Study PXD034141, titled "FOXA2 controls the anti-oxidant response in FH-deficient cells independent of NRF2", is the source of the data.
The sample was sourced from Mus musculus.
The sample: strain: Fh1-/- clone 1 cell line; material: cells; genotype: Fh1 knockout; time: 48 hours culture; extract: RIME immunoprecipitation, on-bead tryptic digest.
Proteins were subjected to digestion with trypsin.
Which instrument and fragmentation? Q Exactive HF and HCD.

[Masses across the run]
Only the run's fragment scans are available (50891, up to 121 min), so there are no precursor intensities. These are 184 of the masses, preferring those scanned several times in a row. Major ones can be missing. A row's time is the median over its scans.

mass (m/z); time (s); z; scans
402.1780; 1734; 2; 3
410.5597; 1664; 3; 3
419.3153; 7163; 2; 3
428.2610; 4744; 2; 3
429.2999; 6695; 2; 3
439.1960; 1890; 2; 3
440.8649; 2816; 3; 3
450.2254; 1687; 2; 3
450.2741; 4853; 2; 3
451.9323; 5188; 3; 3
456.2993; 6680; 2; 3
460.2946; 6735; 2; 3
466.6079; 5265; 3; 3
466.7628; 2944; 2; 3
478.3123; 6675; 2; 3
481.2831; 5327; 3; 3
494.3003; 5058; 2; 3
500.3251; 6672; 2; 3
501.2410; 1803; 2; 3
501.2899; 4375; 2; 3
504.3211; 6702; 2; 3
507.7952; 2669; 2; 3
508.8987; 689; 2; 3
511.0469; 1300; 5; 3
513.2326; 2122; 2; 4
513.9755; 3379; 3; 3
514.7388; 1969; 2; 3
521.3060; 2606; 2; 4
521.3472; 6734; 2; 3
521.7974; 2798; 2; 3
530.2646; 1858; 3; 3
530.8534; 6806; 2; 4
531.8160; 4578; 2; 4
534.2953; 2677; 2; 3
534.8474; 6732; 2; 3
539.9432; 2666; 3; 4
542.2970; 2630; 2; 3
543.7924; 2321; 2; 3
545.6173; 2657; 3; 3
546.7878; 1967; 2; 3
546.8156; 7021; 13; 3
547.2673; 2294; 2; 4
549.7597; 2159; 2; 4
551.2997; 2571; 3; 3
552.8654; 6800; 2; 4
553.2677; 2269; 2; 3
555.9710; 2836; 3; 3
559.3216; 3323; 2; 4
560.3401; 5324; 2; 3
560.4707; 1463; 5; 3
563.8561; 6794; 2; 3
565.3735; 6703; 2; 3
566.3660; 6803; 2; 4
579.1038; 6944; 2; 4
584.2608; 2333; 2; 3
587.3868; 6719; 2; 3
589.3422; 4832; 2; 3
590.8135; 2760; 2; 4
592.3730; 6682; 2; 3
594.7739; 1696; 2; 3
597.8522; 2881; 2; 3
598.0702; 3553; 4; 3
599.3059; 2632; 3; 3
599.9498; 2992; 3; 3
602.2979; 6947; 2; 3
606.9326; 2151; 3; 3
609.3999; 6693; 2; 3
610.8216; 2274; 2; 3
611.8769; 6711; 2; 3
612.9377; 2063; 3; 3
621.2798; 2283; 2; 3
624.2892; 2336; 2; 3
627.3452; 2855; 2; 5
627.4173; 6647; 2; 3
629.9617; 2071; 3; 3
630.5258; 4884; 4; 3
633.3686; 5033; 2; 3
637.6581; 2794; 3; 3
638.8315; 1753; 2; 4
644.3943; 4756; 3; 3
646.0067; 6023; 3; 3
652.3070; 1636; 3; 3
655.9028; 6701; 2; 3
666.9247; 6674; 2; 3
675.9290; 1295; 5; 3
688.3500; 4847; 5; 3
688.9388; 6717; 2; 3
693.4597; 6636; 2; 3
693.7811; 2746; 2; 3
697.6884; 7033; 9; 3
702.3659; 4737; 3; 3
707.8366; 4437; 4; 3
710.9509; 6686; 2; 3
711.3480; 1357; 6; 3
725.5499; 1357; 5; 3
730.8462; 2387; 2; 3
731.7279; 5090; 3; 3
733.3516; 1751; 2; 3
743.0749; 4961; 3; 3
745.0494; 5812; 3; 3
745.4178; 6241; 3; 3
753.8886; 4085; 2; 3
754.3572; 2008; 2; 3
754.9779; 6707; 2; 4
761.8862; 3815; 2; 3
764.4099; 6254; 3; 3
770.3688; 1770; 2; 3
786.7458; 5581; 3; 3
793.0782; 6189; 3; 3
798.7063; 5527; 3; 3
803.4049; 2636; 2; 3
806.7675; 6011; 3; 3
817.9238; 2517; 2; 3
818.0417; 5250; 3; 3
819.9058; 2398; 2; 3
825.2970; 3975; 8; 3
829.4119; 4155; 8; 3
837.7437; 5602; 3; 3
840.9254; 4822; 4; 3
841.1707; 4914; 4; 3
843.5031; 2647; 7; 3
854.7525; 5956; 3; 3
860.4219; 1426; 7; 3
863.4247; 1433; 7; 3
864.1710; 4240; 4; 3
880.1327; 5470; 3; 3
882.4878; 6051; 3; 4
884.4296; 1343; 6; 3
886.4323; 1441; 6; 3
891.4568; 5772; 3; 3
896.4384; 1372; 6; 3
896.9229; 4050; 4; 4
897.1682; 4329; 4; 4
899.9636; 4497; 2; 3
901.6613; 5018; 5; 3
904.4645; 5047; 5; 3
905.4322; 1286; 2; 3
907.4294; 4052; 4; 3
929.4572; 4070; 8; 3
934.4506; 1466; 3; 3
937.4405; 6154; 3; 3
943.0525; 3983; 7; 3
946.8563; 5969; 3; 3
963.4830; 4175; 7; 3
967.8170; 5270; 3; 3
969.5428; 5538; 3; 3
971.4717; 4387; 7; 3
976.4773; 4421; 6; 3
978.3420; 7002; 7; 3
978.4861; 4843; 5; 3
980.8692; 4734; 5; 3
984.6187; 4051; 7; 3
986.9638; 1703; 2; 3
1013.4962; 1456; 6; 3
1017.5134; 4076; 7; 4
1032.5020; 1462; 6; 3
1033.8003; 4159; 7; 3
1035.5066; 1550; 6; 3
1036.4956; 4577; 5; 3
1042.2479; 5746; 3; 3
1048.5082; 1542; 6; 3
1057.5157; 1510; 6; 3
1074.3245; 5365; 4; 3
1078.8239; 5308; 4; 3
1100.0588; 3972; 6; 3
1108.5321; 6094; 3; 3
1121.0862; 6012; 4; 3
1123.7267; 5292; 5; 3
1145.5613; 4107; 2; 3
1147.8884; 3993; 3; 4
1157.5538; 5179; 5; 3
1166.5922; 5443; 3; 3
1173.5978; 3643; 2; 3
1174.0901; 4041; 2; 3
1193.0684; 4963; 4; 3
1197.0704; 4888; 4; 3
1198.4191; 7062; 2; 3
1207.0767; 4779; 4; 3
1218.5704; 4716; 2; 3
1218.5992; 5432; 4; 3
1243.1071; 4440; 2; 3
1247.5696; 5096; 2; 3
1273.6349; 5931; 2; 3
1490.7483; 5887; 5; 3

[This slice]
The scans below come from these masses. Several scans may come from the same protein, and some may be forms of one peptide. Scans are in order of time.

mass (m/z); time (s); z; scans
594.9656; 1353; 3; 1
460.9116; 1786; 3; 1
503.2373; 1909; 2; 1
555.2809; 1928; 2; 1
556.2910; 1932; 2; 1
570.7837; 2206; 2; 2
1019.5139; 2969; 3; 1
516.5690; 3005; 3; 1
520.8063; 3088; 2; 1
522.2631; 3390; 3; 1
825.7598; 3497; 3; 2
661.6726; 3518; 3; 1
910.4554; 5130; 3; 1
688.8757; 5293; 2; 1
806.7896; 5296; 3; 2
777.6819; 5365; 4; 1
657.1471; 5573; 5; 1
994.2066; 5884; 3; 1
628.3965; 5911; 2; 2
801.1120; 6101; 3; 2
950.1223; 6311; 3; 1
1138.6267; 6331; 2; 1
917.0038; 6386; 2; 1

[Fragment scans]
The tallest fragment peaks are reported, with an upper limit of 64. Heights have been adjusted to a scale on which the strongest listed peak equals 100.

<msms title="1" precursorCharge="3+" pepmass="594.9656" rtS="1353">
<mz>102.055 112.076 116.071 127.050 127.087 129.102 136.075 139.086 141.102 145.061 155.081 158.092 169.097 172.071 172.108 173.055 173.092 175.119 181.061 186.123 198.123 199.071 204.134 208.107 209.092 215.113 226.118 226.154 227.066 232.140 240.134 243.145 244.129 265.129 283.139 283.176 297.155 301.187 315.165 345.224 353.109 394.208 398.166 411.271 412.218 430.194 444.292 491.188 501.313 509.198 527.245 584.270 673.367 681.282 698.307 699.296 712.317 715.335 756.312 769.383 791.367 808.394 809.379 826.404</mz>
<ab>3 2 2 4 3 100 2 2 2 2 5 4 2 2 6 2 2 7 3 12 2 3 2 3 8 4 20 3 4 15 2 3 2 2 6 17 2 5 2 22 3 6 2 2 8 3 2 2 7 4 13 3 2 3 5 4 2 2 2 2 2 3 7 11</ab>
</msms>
Call: SREDLAGPDIGASPQGGR (0.30)
From: Ras-specific guanine nucleotide-releasing factor RalGPS2 (Ralgps2, Q9ERD6), if the peptide is right
Annotated peaks:
- imm E, 102.055
- y1-NH3, 158.092
- y1, 175.119
- y2-NH3, 215.113
- y2, 232.140
- b5-NH3, 584.270
- b7-NH3, 712.317
- b8-H2O, 808.394
- b8-NH3, 809.379
- b8, 826.404

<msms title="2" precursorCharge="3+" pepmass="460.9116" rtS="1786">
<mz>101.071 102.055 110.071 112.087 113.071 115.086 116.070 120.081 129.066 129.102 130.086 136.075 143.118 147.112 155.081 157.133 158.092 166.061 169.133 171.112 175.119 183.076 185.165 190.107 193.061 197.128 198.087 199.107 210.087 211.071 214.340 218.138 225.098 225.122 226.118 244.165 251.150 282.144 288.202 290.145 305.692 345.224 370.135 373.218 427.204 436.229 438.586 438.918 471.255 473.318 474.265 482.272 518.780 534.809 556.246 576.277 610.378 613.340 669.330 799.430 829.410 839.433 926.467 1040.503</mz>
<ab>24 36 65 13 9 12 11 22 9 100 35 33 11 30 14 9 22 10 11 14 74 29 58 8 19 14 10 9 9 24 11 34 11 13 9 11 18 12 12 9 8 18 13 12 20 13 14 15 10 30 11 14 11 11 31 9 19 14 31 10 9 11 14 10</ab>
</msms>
Call: LVQNSGLIEHDR (0.99)
From: Zinc finger and SCAN domain-containing protein 26 (Zscan26, Q5RJ54)
Annotated peaks:
- imm Q, 101.071
- imm E, 102.055
- imm H, 110.071
- imm R-NH3, 112.087
- y1-NH3, 158.092
- y1, 175.119
- a2, 185.165
- y2, 290.145
- y3, 427.204
- y4, 556.246
- y10-NH3++, 576.277
- y5, 669.330
- y7, 839.433
- y8, 926.467
- y9, 1040.503

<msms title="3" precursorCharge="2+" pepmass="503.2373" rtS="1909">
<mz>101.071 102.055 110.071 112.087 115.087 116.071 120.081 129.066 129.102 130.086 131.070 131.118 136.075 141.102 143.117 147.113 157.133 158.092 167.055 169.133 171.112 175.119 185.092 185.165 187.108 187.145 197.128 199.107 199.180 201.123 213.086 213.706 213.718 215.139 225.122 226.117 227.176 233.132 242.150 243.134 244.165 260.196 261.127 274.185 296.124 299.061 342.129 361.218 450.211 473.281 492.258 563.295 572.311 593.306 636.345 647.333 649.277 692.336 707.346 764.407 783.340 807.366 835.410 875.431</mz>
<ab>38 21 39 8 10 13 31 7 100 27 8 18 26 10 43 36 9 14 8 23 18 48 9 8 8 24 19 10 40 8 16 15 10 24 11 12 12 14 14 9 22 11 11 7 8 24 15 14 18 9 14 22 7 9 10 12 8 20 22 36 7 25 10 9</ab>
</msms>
Call: TPDEIMSGR (0.99)
From: Transcription factor ETV6 (Etv6, P97360)
Annotated peaks:
- imm E, 102.055
- imm R-NH3, 112.087
- y1-NH3, 158.092
- a2, 171.112
- y1, 175.119
- b2, 199.107
- b3-H2O, 296.124
- y4, 450.211
- y5, 563.295
- y6, 692.336
- y7, 807.366

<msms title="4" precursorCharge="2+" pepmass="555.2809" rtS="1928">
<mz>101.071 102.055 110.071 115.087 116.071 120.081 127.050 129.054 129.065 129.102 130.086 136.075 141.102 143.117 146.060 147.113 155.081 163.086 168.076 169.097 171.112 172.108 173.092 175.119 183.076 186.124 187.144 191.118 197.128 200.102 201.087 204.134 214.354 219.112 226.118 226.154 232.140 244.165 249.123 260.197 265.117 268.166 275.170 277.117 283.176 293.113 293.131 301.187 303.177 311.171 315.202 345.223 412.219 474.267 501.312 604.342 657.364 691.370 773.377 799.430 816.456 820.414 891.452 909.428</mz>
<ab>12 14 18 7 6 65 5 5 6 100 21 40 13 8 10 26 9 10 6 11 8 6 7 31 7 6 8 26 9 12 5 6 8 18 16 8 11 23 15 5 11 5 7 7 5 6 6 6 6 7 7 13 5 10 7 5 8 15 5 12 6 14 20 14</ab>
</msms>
Call: AFAESSTLQR (0.99)
From: Zinc finger protein 971 (Zfp971, A2BFG8)
Annotated peaks:
- imm Q, 101.071
- imm E, 102.055
- imm F, 120.081
- y1, 175.119
- a2, 191.118
- b2, 219.112
- y2, 303.177
- y5, 604.342
- y6, 691.370
- y7, 820.414
- y8, 891.452

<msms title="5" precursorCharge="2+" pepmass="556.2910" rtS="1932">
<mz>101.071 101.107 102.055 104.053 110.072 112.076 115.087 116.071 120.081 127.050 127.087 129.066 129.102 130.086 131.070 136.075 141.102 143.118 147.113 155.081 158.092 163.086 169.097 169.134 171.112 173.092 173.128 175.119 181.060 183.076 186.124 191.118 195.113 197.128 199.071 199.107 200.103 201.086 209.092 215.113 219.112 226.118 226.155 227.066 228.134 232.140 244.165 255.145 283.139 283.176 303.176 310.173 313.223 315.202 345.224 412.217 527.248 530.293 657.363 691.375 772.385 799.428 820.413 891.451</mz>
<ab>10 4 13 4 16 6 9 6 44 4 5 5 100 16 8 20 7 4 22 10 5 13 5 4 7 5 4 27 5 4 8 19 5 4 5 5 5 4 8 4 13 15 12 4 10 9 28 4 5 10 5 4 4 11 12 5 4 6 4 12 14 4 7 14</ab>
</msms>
Call: AFAESSTLQR picked at isotope +2 (0.90)
From: Zinc finger protein 971 (Zfp971, A2BFG8)
Annotated peaks:
- imm Q, 101.071
- imm E, 102.055
- imm F, 120.081
- y1-NH3, 158.092
- y1, 175.119
- a2, 191.118
- b2, 219.112
- y2, 303.176
- y6, 691.375
- y7, 820.413
- y8, 891.451

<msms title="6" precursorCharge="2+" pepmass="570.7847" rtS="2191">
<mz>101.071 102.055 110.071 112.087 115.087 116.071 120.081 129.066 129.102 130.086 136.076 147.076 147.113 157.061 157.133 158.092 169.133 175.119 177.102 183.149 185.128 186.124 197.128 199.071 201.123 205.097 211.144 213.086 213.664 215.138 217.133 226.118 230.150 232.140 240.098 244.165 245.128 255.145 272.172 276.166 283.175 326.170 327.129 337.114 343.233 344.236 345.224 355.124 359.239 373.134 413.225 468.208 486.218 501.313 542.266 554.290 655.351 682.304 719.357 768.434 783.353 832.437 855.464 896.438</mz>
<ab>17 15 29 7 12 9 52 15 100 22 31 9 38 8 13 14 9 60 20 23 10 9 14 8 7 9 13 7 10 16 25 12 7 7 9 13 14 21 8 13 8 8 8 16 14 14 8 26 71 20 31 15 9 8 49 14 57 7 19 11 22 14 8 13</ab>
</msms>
Call: [Gln->pyro-Glu]-QSSSLLEHTR (0.99)
From: Zinc finger protein 275 (Zfp275, G3X904)
Annotated peaks:
- imm Q, 101.071
- imm E, 102.055
- imm H, 110.071
- imm R-NH3, 112.087
- y1-NH3, 158.092
- y1, 175.119
- b2, 199.071
- y2, 276.166
- b4-H2O, 355.124
- b4, 373.134
- y3, 413.225
- b5-H2O, 468.208
- b5, 486.218
- y4, 542.266
- y5, 655.351
- y6, 768.434
- y7, 855.464

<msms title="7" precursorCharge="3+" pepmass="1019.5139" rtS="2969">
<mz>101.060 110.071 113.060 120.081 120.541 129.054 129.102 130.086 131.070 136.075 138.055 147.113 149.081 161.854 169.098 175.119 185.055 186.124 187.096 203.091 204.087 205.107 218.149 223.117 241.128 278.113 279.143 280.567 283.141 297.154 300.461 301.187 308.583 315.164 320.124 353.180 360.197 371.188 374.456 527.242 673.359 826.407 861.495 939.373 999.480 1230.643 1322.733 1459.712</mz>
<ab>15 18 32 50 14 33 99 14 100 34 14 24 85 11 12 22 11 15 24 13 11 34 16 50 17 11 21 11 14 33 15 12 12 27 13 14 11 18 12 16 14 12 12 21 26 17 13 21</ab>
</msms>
Call: unidentified

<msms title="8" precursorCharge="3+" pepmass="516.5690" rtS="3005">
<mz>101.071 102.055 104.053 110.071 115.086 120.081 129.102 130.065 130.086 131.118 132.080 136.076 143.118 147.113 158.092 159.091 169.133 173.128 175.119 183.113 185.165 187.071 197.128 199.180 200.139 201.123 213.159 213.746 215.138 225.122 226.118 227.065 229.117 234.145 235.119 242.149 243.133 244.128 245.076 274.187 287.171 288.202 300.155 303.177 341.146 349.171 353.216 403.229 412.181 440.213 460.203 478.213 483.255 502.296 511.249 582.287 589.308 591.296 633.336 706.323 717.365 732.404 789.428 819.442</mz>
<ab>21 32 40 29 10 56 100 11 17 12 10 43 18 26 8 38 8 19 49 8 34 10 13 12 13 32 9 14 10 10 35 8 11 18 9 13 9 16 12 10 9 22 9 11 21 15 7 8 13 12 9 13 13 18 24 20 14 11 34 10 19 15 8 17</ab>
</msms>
Call: APQDVAMEDLEDKS (0.90)
From: Uncharacterized protein C11orf98 homolog (Q9D937)
Annotated peaks:
- imm Q, 101.071
- imm E, 102.055
- imm M, 104.053
- y2, 234.145
- y3, 349.171
- b4, 412.181
- y4-H2O, 460.203
- y4, 478.213
- a5, 483.255
- b5, 511.249
- b6, 582.287
- y5, 591.296
- y6, 706.323
Probably mixed in: EGLVMVEVR (2+), giving y1 175.119, b2 187.071, y2 274.187, b3 300.155, y3 403.229, y4 502.296, y5 633.336, y6 732.404

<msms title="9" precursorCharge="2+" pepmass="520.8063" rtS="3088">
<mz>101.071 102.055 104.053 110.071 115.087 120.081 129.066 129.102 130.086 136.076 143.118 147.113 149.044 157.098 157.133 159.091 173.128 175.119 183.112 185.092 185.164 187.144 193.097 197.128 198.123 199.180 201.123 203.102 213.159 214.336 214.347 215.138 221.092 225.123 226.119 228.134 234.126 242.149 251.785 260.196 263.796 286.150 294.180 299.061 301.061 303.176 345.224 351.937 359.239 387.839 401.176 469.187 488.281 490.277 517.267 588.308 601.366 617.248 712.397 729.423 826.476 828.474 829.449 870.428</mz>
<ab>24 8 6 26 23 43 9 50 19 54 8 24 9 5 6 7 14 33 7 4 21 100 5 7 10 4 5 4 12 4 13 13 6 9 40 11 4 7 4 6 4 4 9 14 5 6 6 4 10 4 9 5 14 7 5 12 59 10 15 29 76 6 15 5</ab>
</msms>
Call: TLPQLEALR (0.99)
From: Nucleolar pre-ribosomal-associated protein 1 (Urb1, Q571H0)
Annotated peaks:
- imm Q, 101.071
- imm E, 102.055
- y1, 175.119
- a2, 187.144
- b2-H2O, 197.128
- b2, 215.138
- b3-H2O, 294.180
- y3, 359.239
- y4, 488.281
- y5, 601.366
- y6-NH3, 712.397
- y6, 729.423
- y7, 826.476

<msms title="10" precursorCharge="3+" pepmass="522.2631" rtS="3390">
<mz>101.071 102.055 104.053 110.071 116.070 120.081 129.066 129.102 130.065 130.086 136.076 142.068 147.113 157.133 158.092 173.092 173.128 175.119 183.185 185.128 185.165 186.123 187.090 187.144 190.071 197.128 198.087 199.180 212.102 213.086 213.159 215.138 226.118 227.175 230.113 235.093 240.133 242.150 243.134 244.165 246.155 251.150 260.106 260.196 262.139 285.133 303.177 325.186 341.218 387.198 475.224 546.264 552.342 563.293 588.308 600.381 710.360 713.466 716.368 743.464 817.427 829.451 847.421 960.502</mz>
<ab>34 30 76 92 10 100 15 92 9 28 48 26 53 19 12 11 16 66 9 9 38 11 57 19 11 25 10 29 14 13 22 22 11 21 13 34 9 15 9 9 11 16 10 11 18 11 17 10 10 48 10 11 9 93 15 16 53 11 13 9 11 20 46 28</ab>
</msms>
Call: MMQTILHFPQYR (0.90)
From: Nucleolar pre-ribosomal-associated protein 1 (Urb1, Q571H0)
Annotated peaks:
- imm Q, 101.071
- imm M, 104.053
- imm H, 110.071
- imm F, 120.081
- imm Y, 136.076
- y1-NH3, 158.092
- y1, 175.119
- a2, 235.093
- y4-NH3, 546.264
- y4, 563.293
- y5, 710.360
- y6, 847.421
- y7, 960.502

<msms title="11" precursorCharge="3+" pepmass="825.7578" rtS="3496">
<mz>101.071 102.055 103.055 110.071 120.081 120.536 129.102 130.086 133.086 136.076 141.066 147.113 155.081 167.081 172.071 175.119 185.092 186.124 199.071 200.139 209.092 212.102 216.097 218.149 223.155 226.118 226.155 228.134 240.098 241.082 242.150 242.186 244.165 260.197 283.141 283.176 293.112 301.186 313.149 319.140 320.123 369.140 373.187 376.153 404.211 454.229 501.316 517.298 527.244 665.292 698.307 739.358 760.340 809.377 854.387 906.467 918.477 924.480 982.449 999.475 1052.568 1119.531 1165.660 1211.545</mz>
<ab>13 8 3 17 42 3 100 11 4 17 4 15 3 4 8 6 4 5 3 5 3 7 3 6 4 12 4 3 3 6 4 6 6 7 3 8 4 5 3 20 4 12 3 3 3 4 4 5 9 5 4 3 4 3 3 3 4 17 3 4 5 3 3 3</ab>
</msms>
Call: [Gln->pyro-Glu]-QEQLKEDQQTVLKPQFYEIK (0.90)
From: Nucleolar protein 10 (Nol10, Q5RJG1)
Annotated peaks:
- imm Q, 101.071
- imm E, 102.055
- imm F, 120.081
- y1-H2O, 129.102
- y1-NH3, 130.086
- imm Y, 136.076
- y1, 147.113
- b2, 241.082
- y2-H2O, 242.186
- y2, 260.197
- b3, 369.140
- int(PQF), 373.187
- y7-NH3++, 454.229
- int(PQFYE), 665.292
- b6, 739.358
- b7, 854.387
- y7-H2O, 906.467
- y7, 924.480
- b8, 982.449
- y8, 1052.568
- y9, 1165.660
- b10, 1211.545

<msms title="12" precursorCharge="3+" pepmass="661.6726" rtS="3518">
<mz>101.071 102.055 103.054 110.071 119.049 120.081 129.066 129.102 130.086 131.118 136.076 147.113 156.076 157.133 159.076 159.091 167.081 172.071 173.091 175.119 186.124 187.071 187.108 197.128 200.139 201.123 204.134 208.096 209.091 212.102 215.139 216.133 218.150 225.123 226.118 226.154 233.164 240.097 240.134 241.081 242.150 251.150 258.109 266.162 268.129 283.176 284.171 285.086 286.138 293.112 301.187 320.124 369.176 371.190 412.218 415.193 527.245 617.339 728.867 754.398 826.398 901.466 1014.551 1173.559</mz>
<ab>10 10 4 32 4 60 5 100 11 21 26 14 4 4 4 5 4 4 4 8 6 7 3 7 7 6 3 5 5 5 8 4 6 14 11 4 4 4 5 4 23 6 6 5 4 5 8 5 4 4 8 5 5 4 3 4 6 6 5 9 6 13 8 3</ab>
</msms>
Call: IQEGVGN[Deamidated]GNVLFHSFVHK (0.75) or IQEGVGNGN[Deamidated]VLFHSFVHK (0.15)
From: Suppressor of SWI4 1 homolog (Ppan, Q91YU8)
Annotated peaks for the first candidate:
- imm Q, 101.071
- imm E, 102.055
- imm H, 110.071
- imm F, 120.081
- y1-H2O, 129.102
- y1-NH3, 130.086
- y1, 147.113
- b2-NH3, 225.123
- b2, 242.150
- y2-H2O, 266.162
- int(EGV-H2O), 268.129
- y2, 284.171
- int(EGV), 286.138
- b3, 371.190
- y5, 617.339
- y13++, 728.867
- y6, 754.398
- y7, 901.466
- y8, 1014.551

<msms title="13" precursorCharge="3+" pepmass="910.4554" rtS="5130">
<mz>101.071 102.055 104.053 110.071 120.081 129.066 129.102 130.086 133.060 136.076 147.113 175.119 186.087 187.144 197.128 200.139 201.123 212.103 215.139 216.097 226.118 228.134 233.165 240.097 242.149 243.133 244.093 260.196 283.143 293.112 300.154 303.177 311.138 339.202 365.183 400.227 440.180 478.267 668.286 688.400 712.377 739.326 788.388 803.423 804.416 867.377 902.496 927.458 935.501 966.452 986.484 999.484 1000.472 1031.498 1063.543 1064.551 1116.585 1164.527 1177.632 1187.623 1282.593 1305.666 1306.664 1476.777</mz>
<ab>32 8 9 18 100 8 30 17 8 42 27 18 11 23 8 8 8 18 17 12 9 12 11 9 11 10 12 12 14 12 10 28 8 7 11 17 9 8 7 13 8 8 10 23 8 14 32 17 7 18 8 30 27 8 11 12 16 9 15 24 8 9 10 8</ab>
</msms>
Call: TGPPGEEAQVTSQFIADVVDNSQVIK (0.90)
From: Exosome complex component RRP43 (Exosc8, Q9D753)
Annotated peaks:
- imm Q, 101.071
- imm E, 102.055
- imm F, 120.081
- y1-H2O, 129.102
- y1-NH3, 130.086
- y1, 147.113
- a3, 228.134
- y2, 260.196
- int(IAD), 300.154
- b7, 668.286
- y6, 688.400
- b8, 739.326
- y7, 803.423
- b9, 867.377
- y8, 902.496
- b10, 966.452
- y10, 1116.585
- y11, 1187.623
- b13, 1282.593
- y25-H2O++, 1305.666

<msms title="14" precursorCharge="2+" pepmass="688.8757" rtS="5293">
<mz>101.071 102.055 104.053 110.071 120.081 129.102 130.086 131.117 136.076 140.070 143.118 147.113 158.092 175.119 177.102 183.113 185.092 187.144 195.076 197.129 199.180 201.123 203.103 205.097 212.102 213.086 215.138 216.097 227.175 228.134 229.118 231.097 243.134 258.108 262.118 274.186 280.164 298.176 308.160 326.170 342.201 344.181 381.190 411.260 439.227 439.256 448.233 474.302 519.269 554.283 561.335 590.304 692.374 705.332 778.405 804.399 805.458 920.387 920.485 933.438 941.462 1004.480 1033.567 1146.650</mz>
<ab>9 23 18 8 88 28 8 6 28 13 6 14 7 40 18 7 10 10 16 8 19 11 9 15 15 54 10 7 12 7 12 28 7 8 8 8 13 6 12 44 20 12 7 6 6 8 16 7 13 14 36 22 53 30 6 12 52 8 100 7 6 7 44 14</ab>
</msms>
Call: ETLLDLMSTVVR (0.99)
From: Nucleolar pre-ribosomal-associated protein 1 (Urb1, Q571H0)
Annotated peaks:
- a1, 102.055
- imm M, 104.053
- y1-NH3, 158.092
- y1, 175.119
- int(TV-H2O), 183.113
- int(TL-CO), 187.144
- int(TL-H2O), 197.129
- int(LL-CO), 199.180
- int(TV), 201.123
- a2, 203.103
- b2-H2O, 213.086
- int(TL), 215.138
- int(LL), 227.175
- int(LD), 229.118
- b2, 231.097
- y2, 274.186
- b3-H2O, 326.170
- int(LLD), 342.201
- b3, 344.181
- b4-H2O, 439.256
- y4, 474.302
- b5-H2O, 554.283
- y5, 561.335
- y6, 692.374
- y7, 805.458
- y8, 920.485
- y9, 1033.567
- y10, 1146.650

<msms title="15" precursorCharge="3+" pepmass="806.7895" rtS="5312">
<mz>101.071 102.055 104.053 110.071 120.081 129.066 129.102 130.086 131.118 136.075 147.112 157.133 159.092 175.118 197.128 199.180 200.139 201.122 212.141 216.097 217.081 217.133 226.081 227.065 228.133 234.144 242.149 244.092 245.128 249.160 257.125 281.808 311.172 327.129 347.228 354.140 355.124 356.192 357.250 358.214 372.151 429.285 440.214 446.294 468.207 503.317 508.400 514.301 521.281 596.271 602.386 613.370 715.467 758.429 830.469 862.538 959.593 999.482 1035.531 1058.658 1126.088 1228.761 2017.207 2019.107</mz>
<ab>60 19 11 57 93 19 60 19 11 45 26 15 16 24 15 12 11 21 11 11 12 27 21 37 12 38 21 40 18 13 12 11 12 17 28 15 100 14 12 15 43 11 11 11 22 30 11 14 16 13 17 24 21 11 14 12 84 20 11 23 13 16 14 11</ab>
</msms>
Call: QDQIQQVVNHGLVPFLVGVLSK (0.99)
From: Importin subunit alpha-1 (Kpna2, P52293)
Annotated peaks:
- a1, 101.071
- imm H, 110.071
- imm F, 120.081
- y1-H2O, 129.102
- y1-NH3, 130.086
- y1, 147.112
- int(VP), 197.128
- int(QV-CO), 200.139
- int(LS), 201.122
- a2, 216.097
- int(PF-CO), 217.133
- b2-H2O, 226.081
- b2-NH3, 227.065
- int(QV), 228.133
- y2, 234.144
- int(QI), 242.149
- b2, 244.092
- int(PF), 245.128
- int(QQ), 257.125
- y3, 347.228
- b3-H2O, 354.140
- b3-NH3, 355.124
- int(QQV), 356.192
- int(PFL), 358.214
- b3, 372.151
- y4, 446.294
- b4-NH3, 468.207
- y5, 503.317
- int(PFLVG), 514.301
- b5-NH3, 596.271
- y6, 602.386
- int(PFLVGV), 613.370
- y7, 715.467
- y8, 862.538
- y9, 959.593
- y10, 1058.658
- y12, 1228.761

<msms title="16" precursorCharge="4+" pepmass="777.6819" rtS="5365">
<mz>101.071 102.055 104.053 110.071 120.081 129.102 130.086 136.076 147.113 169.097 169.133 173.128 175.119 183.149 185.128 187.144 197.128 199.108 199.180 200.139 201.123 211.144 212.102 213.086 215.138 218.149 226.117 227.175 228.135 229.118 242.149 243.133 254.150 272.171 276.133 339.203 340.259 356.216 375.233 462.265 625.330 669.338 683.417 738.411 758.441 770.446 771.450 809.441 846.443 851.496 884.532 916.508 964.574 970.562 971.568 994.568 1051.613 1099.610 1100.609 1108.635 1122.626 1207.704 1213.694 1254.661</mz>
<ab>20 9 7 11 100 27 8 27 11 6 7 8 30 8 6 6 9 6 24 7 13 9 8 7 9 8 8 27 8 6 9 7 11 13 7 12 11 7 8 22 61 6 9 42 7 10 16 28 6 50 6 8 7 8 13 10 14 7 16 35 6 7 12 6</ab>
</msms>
Call: KSEVTGTKDQADLLALGTAVGSILLYSTVR picked at isotope +1 (0.90)
From: WD repeat-containing protein 43 (Wdr43, Q6ZQL4)
Annotated peaks:
- imm Q, 101.071
- imm E, 102.055
- imm Y, 136.076
- y1, 175.119
- b2-NH3, 199.108
- int(AVG), 228.135
- int(ALG), 242.149
- int(ILL), 340.259
- y3, 375.233
- y4, 462.265
- y5, 625.330
- y6, 738.411
- y7, 851.496
- y8, 964.574
- y9, 1051.613
- y10, 1108.635
- y11, 1207.704

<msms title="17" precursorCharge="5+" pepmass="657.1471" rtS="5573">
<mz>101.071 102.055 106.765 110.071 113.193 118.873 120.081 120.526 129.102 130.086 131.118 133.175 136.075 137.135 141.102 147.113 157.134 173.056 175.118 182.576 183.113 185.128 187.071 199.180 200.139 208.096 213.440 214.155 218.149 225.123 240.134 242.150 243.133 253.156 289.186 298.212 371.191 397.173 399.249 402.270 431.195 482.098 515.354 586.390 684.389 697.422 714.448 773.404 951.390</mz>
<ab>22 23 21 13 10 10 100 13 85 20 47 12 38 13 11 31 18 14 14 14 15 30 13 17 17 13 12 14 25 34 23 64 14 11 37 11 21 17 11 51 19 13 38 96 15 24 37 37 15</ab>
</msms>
Call: IQEGVGN[Deamidated]GNVLFHSFVHKTEEELQAILAAK picked at isotope +2 (0.65) or IQEGVGNGN[Deamidated]VLFHSFVHKTEEELQAILAAK picked at isotope +2 (0.15) or IQEGVGNGNVLFHSFVHKTEEELQAILAAK picked at isotope +3 (0.10)
From: Suppressor of SWI4 1 homolog (Ppan, Q91YU8)
Annotated peaks for the first candidate:
- imm Q, 101.071
- imm E, 102.055
- imm H, 110.071
- imm F, 120.081
- y1-H2O, 129.102
- y1-NH3, 130.086
- y1, 147.113
- int(AI-CO), 157.134
- int(GN[Deamidated]), 173.056
- int(AI), 185.128
- int(EG), 187.071
- y2-H2O, 200.139
- a2, 214.155
- y2, 218.149
- b2-NH3, 225.123
- b2, 242.150
- int(EL), 243.133
- y3, 289.186
- int(AIL), 298.212
- b3, 371.191
- y4, 402.270
- y5, 515.354
- y6, 586.390
- y7-NH3, 697.422
- y7, 714.448

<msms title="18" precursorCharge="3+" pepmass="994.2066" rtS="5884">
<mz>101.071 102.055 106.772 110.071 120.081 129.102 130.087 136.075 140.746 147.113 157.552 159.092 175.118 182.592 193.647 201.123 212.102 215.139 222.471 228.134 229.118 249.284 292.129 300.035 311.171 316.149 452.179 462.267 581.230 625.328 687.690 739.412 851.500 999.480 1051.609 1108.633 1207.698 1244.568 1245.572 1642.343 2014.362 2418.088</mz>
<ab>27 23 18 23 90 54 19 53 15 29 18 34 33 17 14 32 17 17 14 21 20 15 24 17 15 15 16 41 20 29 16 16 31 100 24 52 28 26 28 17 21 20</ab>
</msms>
Call: SEVTGTKDQADLLALGTAVGSILLYSTVR picked at isotope +2 (0.90)
From: WD repeat-containing protein 43 (Wdr43, Q6ZQL4)
Annotated peaks:
- imm Q, 101.071
- imm E, 102.055
- imm Y, 136.075
- y1, 175.118
- int(AVG), 228.134
- b3, 316.149
- y4, 462.267
- y5, 625.328
- y7, 851.500
- b10-H2O, 999.480
- y9, 1051.609
- y10, 1108.633
- y11, 1207.698

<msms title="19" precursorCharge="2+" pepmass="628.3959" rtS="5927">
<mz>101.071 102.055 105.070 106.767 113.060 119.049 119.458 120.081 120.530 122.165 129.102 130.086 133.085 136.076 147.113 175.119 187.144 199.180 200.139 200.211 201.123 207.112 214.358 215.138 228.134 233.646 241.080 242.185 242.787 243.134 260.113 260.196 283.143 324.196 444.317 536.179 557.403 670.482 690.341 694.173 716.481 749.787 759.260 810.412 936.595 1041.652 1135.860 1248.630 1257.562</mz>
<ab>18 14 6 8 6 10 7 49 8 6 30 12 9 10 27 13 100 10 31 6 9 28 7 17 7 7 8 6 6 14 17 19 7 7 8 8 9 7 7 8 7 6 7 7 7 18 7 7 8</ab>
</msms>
Call: TIEELLLAILK (0.99)
From: Nucleolar pre-ribosomal-associated protein 1 (Urb1, Q571H0)
Annotated peaks:
- imm E, 102.055
- y1-H2O, 129.102
- y1-NH3, 130.086
- y1, 147.113
- a2, 187.144
- b2, 215.138
- y2-H2O, 242.185
- y2, 260.196
- y4, 444.317
- y5, 557.403
- y6, 670.482
- y9, 1041.652

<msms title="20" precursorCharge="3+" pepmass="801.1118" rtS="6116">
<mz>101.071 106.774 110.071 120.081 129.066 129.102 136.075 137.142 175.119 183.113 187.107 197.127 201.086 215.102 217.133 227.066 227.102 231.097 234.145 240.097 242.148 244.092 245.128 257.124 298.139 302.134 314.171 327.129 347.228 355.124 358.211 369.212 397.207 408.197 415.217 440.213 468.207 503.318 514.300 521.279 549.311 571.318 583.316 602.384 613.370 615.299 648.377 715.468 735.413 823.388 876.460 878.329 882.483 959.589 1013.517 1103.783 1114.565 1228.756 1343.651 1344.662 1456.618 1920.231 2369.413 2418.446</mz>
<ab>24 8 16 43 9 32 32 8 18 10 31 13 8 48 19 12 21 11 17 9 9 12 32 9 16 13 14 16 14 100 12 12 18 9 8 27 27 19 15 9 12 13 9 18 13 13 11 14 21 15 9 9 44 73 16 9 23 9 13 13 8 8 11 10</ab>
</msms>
Against scan 15, the neutral mass is about 17.03 Da lighter. The peaks in common include scan 15's y2, y3, y5, y6, y7, y9 and y12. Moved by the same mass: that scan's b2 to 227.066, b3 to 355.124.
Call: [Gln->pyro-Glu]-QDQIQQVVNHGLVPFLVGVLSK (0.99)
From: Importin subunit alpha-1 (Kpna2, P52293)
Annotated peaks:
- imm Q, 101.071
- imm H, 110.071
- imm F, 120.081
- y1-H2O, 129.102
- b2, 227.066
- y2, 234.145
- a3, 327.129
- y3, 347.228
- b3, 355.124
- int(PFL), 358.211
- int(VNHG), 408.197
- a4, 440.213
- b4, 468.207
- y5, 503.318
- int(PFLVG), 514.300
- y6, 602.384
- int(PFLVGV), 613.370
- y7, 715.468
- b7, 823.388
- y9, 959.589
- y12, 1228.756
- b12, 1343.651
- b12 isotope, 1344.662

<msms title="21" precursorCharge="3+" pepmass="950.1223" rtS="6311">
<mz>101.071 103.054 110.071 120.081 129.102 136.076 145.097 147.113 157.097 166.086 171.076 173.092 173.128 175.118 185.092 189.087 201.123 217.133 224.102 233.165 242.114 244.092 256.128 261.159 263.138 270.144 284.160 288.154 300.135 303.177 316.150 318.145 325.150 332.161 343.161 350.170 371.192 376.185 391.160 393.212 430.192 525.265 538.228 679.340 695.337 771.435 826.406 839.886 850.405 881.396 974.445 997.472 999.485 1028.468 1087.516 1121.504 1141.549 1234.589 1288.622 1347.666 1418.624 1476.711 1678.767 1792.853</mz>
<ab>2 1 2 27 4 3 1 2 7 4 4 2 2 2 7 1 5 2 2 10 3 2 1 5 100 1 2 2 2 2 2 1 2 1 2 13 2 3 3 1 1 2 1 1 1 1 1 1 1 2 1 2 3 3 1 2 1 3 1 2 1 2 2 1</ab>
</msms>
Call: LFDQFFGEHLLESDLFSTATSLSPF (0.90)
From: Alpha-crystallin B chain (Cryab, P23927)
Annotated peaks:
- imm Q, 101.071
- imm H, 110.071
- imm F, 120.081
- int(TA-CO), 145.097
- int(SP-CO), 157.097
- y1, 166.086
- int(ST-H2O), 171.076
- int(TA), 173.092
- int(SL-CO), 173.128
- int(SP), 185.092
- int(ST), 189.087
- int(SL), 201.123
- a2, 233.165
- int(DQ), 244.092
- b2, 261.159
- y2, 263.138
- int(SLS-H2O), 270.144
- int(SLS), 288.154
- int(SDL), 316.150
- y3-H2O, 332.161
- y3, 350.170
- b3, 376.185
- int(FDQ), 391.160
- int(FDQF), 538.228
- b14++, 839.886
- b9, 1121.504
- b10, 1234.589
- b11, 1347.666
- b12, 1476.711
- b14, 1678.767

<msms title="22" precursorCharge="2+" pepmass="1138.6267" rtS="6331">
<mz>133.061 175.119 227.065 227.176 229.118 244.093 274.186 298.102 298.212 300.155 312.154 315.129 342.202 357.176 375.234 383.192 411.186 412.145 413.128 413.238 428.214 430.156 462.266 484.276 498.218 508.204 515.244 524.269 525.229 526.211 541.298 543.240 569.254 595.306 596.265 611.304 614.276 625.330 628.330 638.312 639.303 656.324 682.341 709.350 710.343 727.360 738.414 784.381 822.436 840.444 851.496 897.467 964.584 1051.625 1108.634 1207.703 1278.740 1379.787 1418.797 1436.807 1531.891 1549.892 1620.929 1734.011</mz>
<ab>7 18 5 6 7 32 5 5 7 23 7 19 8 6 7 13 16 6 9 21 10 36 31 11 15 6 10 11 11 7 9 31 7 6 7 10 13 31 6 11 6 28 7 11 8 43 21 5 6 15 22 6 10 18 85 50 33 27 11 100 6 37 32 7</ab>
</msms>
Call: DQADLLALGTAVGSILLYSTVR (0.99)
From: WD repeat-containing protein 43 (Wdr43, Q6ZQL4)
Annotated peaks:
- y1, 175.119
- b2-NH3, 227.065
- int(LL), 227.176
- int(DL), 229.118
- b2, 244.093
- y2, 274.186
- b3-NH3, 298.102
- int(LLA), 298.212
- int(ADL), 300.155
- b3, 315.129
- int(DLL), 342.202
- y3, 375.234
- b4-H2O, 412.145
- b4-NH3, 413.128
- int(ADLL), 413.238
- int(QADL), 428.214
- b4, 430.156
- y4, 462.266
- a5, 515.244
- b5-H2O, 525.229
- b5-NH3, 526.211
- b5, 543.240
- y5, 625.330
- a6, 628.330
- b6-H2O, 638.312
- b6-NH3, 639.303
- b6, 656.324
- b7-H2O, 709.350
- b7, 727.360
- y6, 738.414
- b8-H2O, 822.436
- b8, 840.444
- y7, 851.496
- b9, 897.467
- y8, 964.584
- y10, 1108.634
- y11, 1207.703
- y12, 1278.740
- y13, 1379.787
- y14-H2O, 1418.797
- y14, 1436.807
- y15-H2O, 1531.891
- y15, 1549.892
- y16, 1620.929
- y17, 1734.011

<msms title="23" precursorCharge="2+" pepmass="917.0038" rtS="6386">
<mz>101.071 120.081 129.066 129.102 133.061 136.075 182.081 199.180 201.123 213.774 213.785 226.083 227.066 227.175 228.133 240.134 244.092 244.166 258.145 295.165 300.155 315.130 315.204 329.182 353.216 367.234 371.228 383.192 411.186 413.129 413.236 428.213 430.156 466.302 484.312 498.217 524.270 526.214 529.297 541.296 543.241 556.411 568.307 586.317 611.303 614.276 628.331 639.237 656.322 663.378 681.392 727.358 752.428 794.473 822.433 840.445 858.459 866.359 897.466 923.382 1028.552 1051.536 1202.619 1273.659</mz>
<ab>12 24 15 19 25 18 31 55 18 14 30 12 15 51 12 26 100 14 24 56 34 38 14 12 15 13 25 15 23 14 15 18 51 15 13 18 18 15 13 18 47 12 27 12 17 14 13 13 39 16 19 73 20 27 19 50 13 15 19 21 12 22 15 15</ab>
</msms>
Compared with scan 22, this peptide measures about 443.25 Da lighter. The peaks in common include that scan's b2, b3, b4, b5, b6, b7, b8 and b9. Shifted by that mass: scan 22's y5 to 182.081 (y1 here), y6 to 295.165 (y2 here).
Call: DQADLLALGTAVGSILLY (0.99)
From: WD repeat-containing protein 43 (Wdr43, Q6ZQL4)
Annotated peaks:
- imm Q, 101.071
- imm Y, 136.075
- y1, 182.081
- int(LL-CO), 199.180
- int(SI), 201.123
- b2-H2O, 226.083
- b2-NH3, 227.066
- int(LL), 227.175
- int(AVG), 228.133
- int(GSI-H2O), 240.134
- b2, 244.092
- int(GSI), 258.145
- y2, 295.165
- int(ADL), 300.155
- b3, 315.130
- int(GTAV), 329.182
- int(GSIL), 371.228
- b4-NH3, 413.129
- int(ADLL), 413.236
- int(QADL), 428.213
- b4, 430.156
- b5-NH3, 526.214
- b5, 543.241
- a6, 628.331
- b6, 656.322
- b7, 727.358
- b8-H2O, 822.433
- b8, 840.445
- b9, 897.466
- b11-H2O, 1051.536

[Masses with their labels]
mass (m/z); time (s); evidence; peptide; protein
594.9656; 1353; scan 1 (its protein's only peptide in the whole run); SREDLAGPDIGASPQGGR (only a guess); Ralgps2, if the peptide is right (rests on one peptide)
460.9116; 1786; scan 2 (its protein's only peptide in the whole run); LVQNSGLIEHDR; Zscan26 (rests on one peptide)
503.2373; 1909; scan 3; TPDEIMSGR; Etv6
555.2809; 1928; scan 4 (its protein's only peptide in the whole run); AFAESSTLQR; Zfp971 (rests on one peptide)
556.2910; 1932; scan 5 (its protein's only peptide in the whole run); AFAESSTLQR picked at isotope +2; Zfp971 (rests on one peptide)
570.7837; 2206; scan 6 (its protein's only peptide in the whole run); [Gln->pyro-Glu]-QSSSLLEHTR; Zfp275 (rests on one peptide)
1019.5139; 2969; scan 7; no label; -
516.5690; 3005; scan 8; APQDVAMEDLEDKS; Uncharacterized protein C11orf98 homolog (Q9D937)
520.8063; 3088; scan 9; TLPQLEALR; Urb1
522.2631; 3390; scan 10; MMQTILHFPQYR; Urb1
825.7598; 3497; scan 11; [Gln->pyro-Glu]-QEQLKEDQQTVLKPQFYEIK; Nol10
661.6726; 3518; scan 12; IQEGVGN[Deamidated]GNVLFHSFVHK (site uncertain); Ppan
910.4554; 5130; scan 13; TGPPGEEAQVTSQFIADVVDNSQVIK; Exosc8
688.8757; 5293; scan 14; ETLLDLMSTVVR; Urb1
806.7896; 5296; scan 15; QDQIQQVVNHGLVPFLVGVLSK; Kpna2
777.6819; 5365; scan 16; KSEVTGTKDQADLLALGTAVGSILLYSTVR picked at isotope +1; Wdr43
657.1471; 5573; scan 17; IQEGVGN[Deamidated]GNVLFHSFVHKTEEELQAILAAK picked at isotope +2 (uncertain); Ppan
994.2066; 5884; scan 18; SEVTGTKDQADLLALGTAVGSILLYSTVR picked at isotope +2; Wdr43
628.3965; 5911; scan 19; TIEELLLAILK; Urb1
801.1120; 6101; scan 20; [Gln->pyro-Glu]-QDQIQQVVNHGLVPFLVGVLSK; Kpna2
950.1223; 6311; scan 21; LFDQFFGEHLLESDLFSTATSLSPF; Cryab
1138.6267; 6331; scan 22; DQADLLALGTAVGSILLYSTVR; Wdr43
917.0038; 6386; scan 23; DQADLLALGTAVGSILLY; Wdr43

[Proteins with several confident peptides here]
- Scans 9, 10, 14 and 19: 4 peptides of Nucleolar pre-ribosomal-associated protein 1 (Urb1, Q571H0). These scans cover residues 1004-1014, 1099-1107, 1501-1512 and 1599-1610 of its 2274 residues.
- Scans 12 and 17: 2 peptides of Suppressor of SWI4 1 homolog (Ppan, Q91YU8). These scans cover residues 286-315 of its 470 residues.
- Scans 16, 18, 22 and 23: 4 peptides of WD repeat-containing protein 43 (Wdr43, Q6ZQL4). These scans cover residues 84-113 of its 677 residues.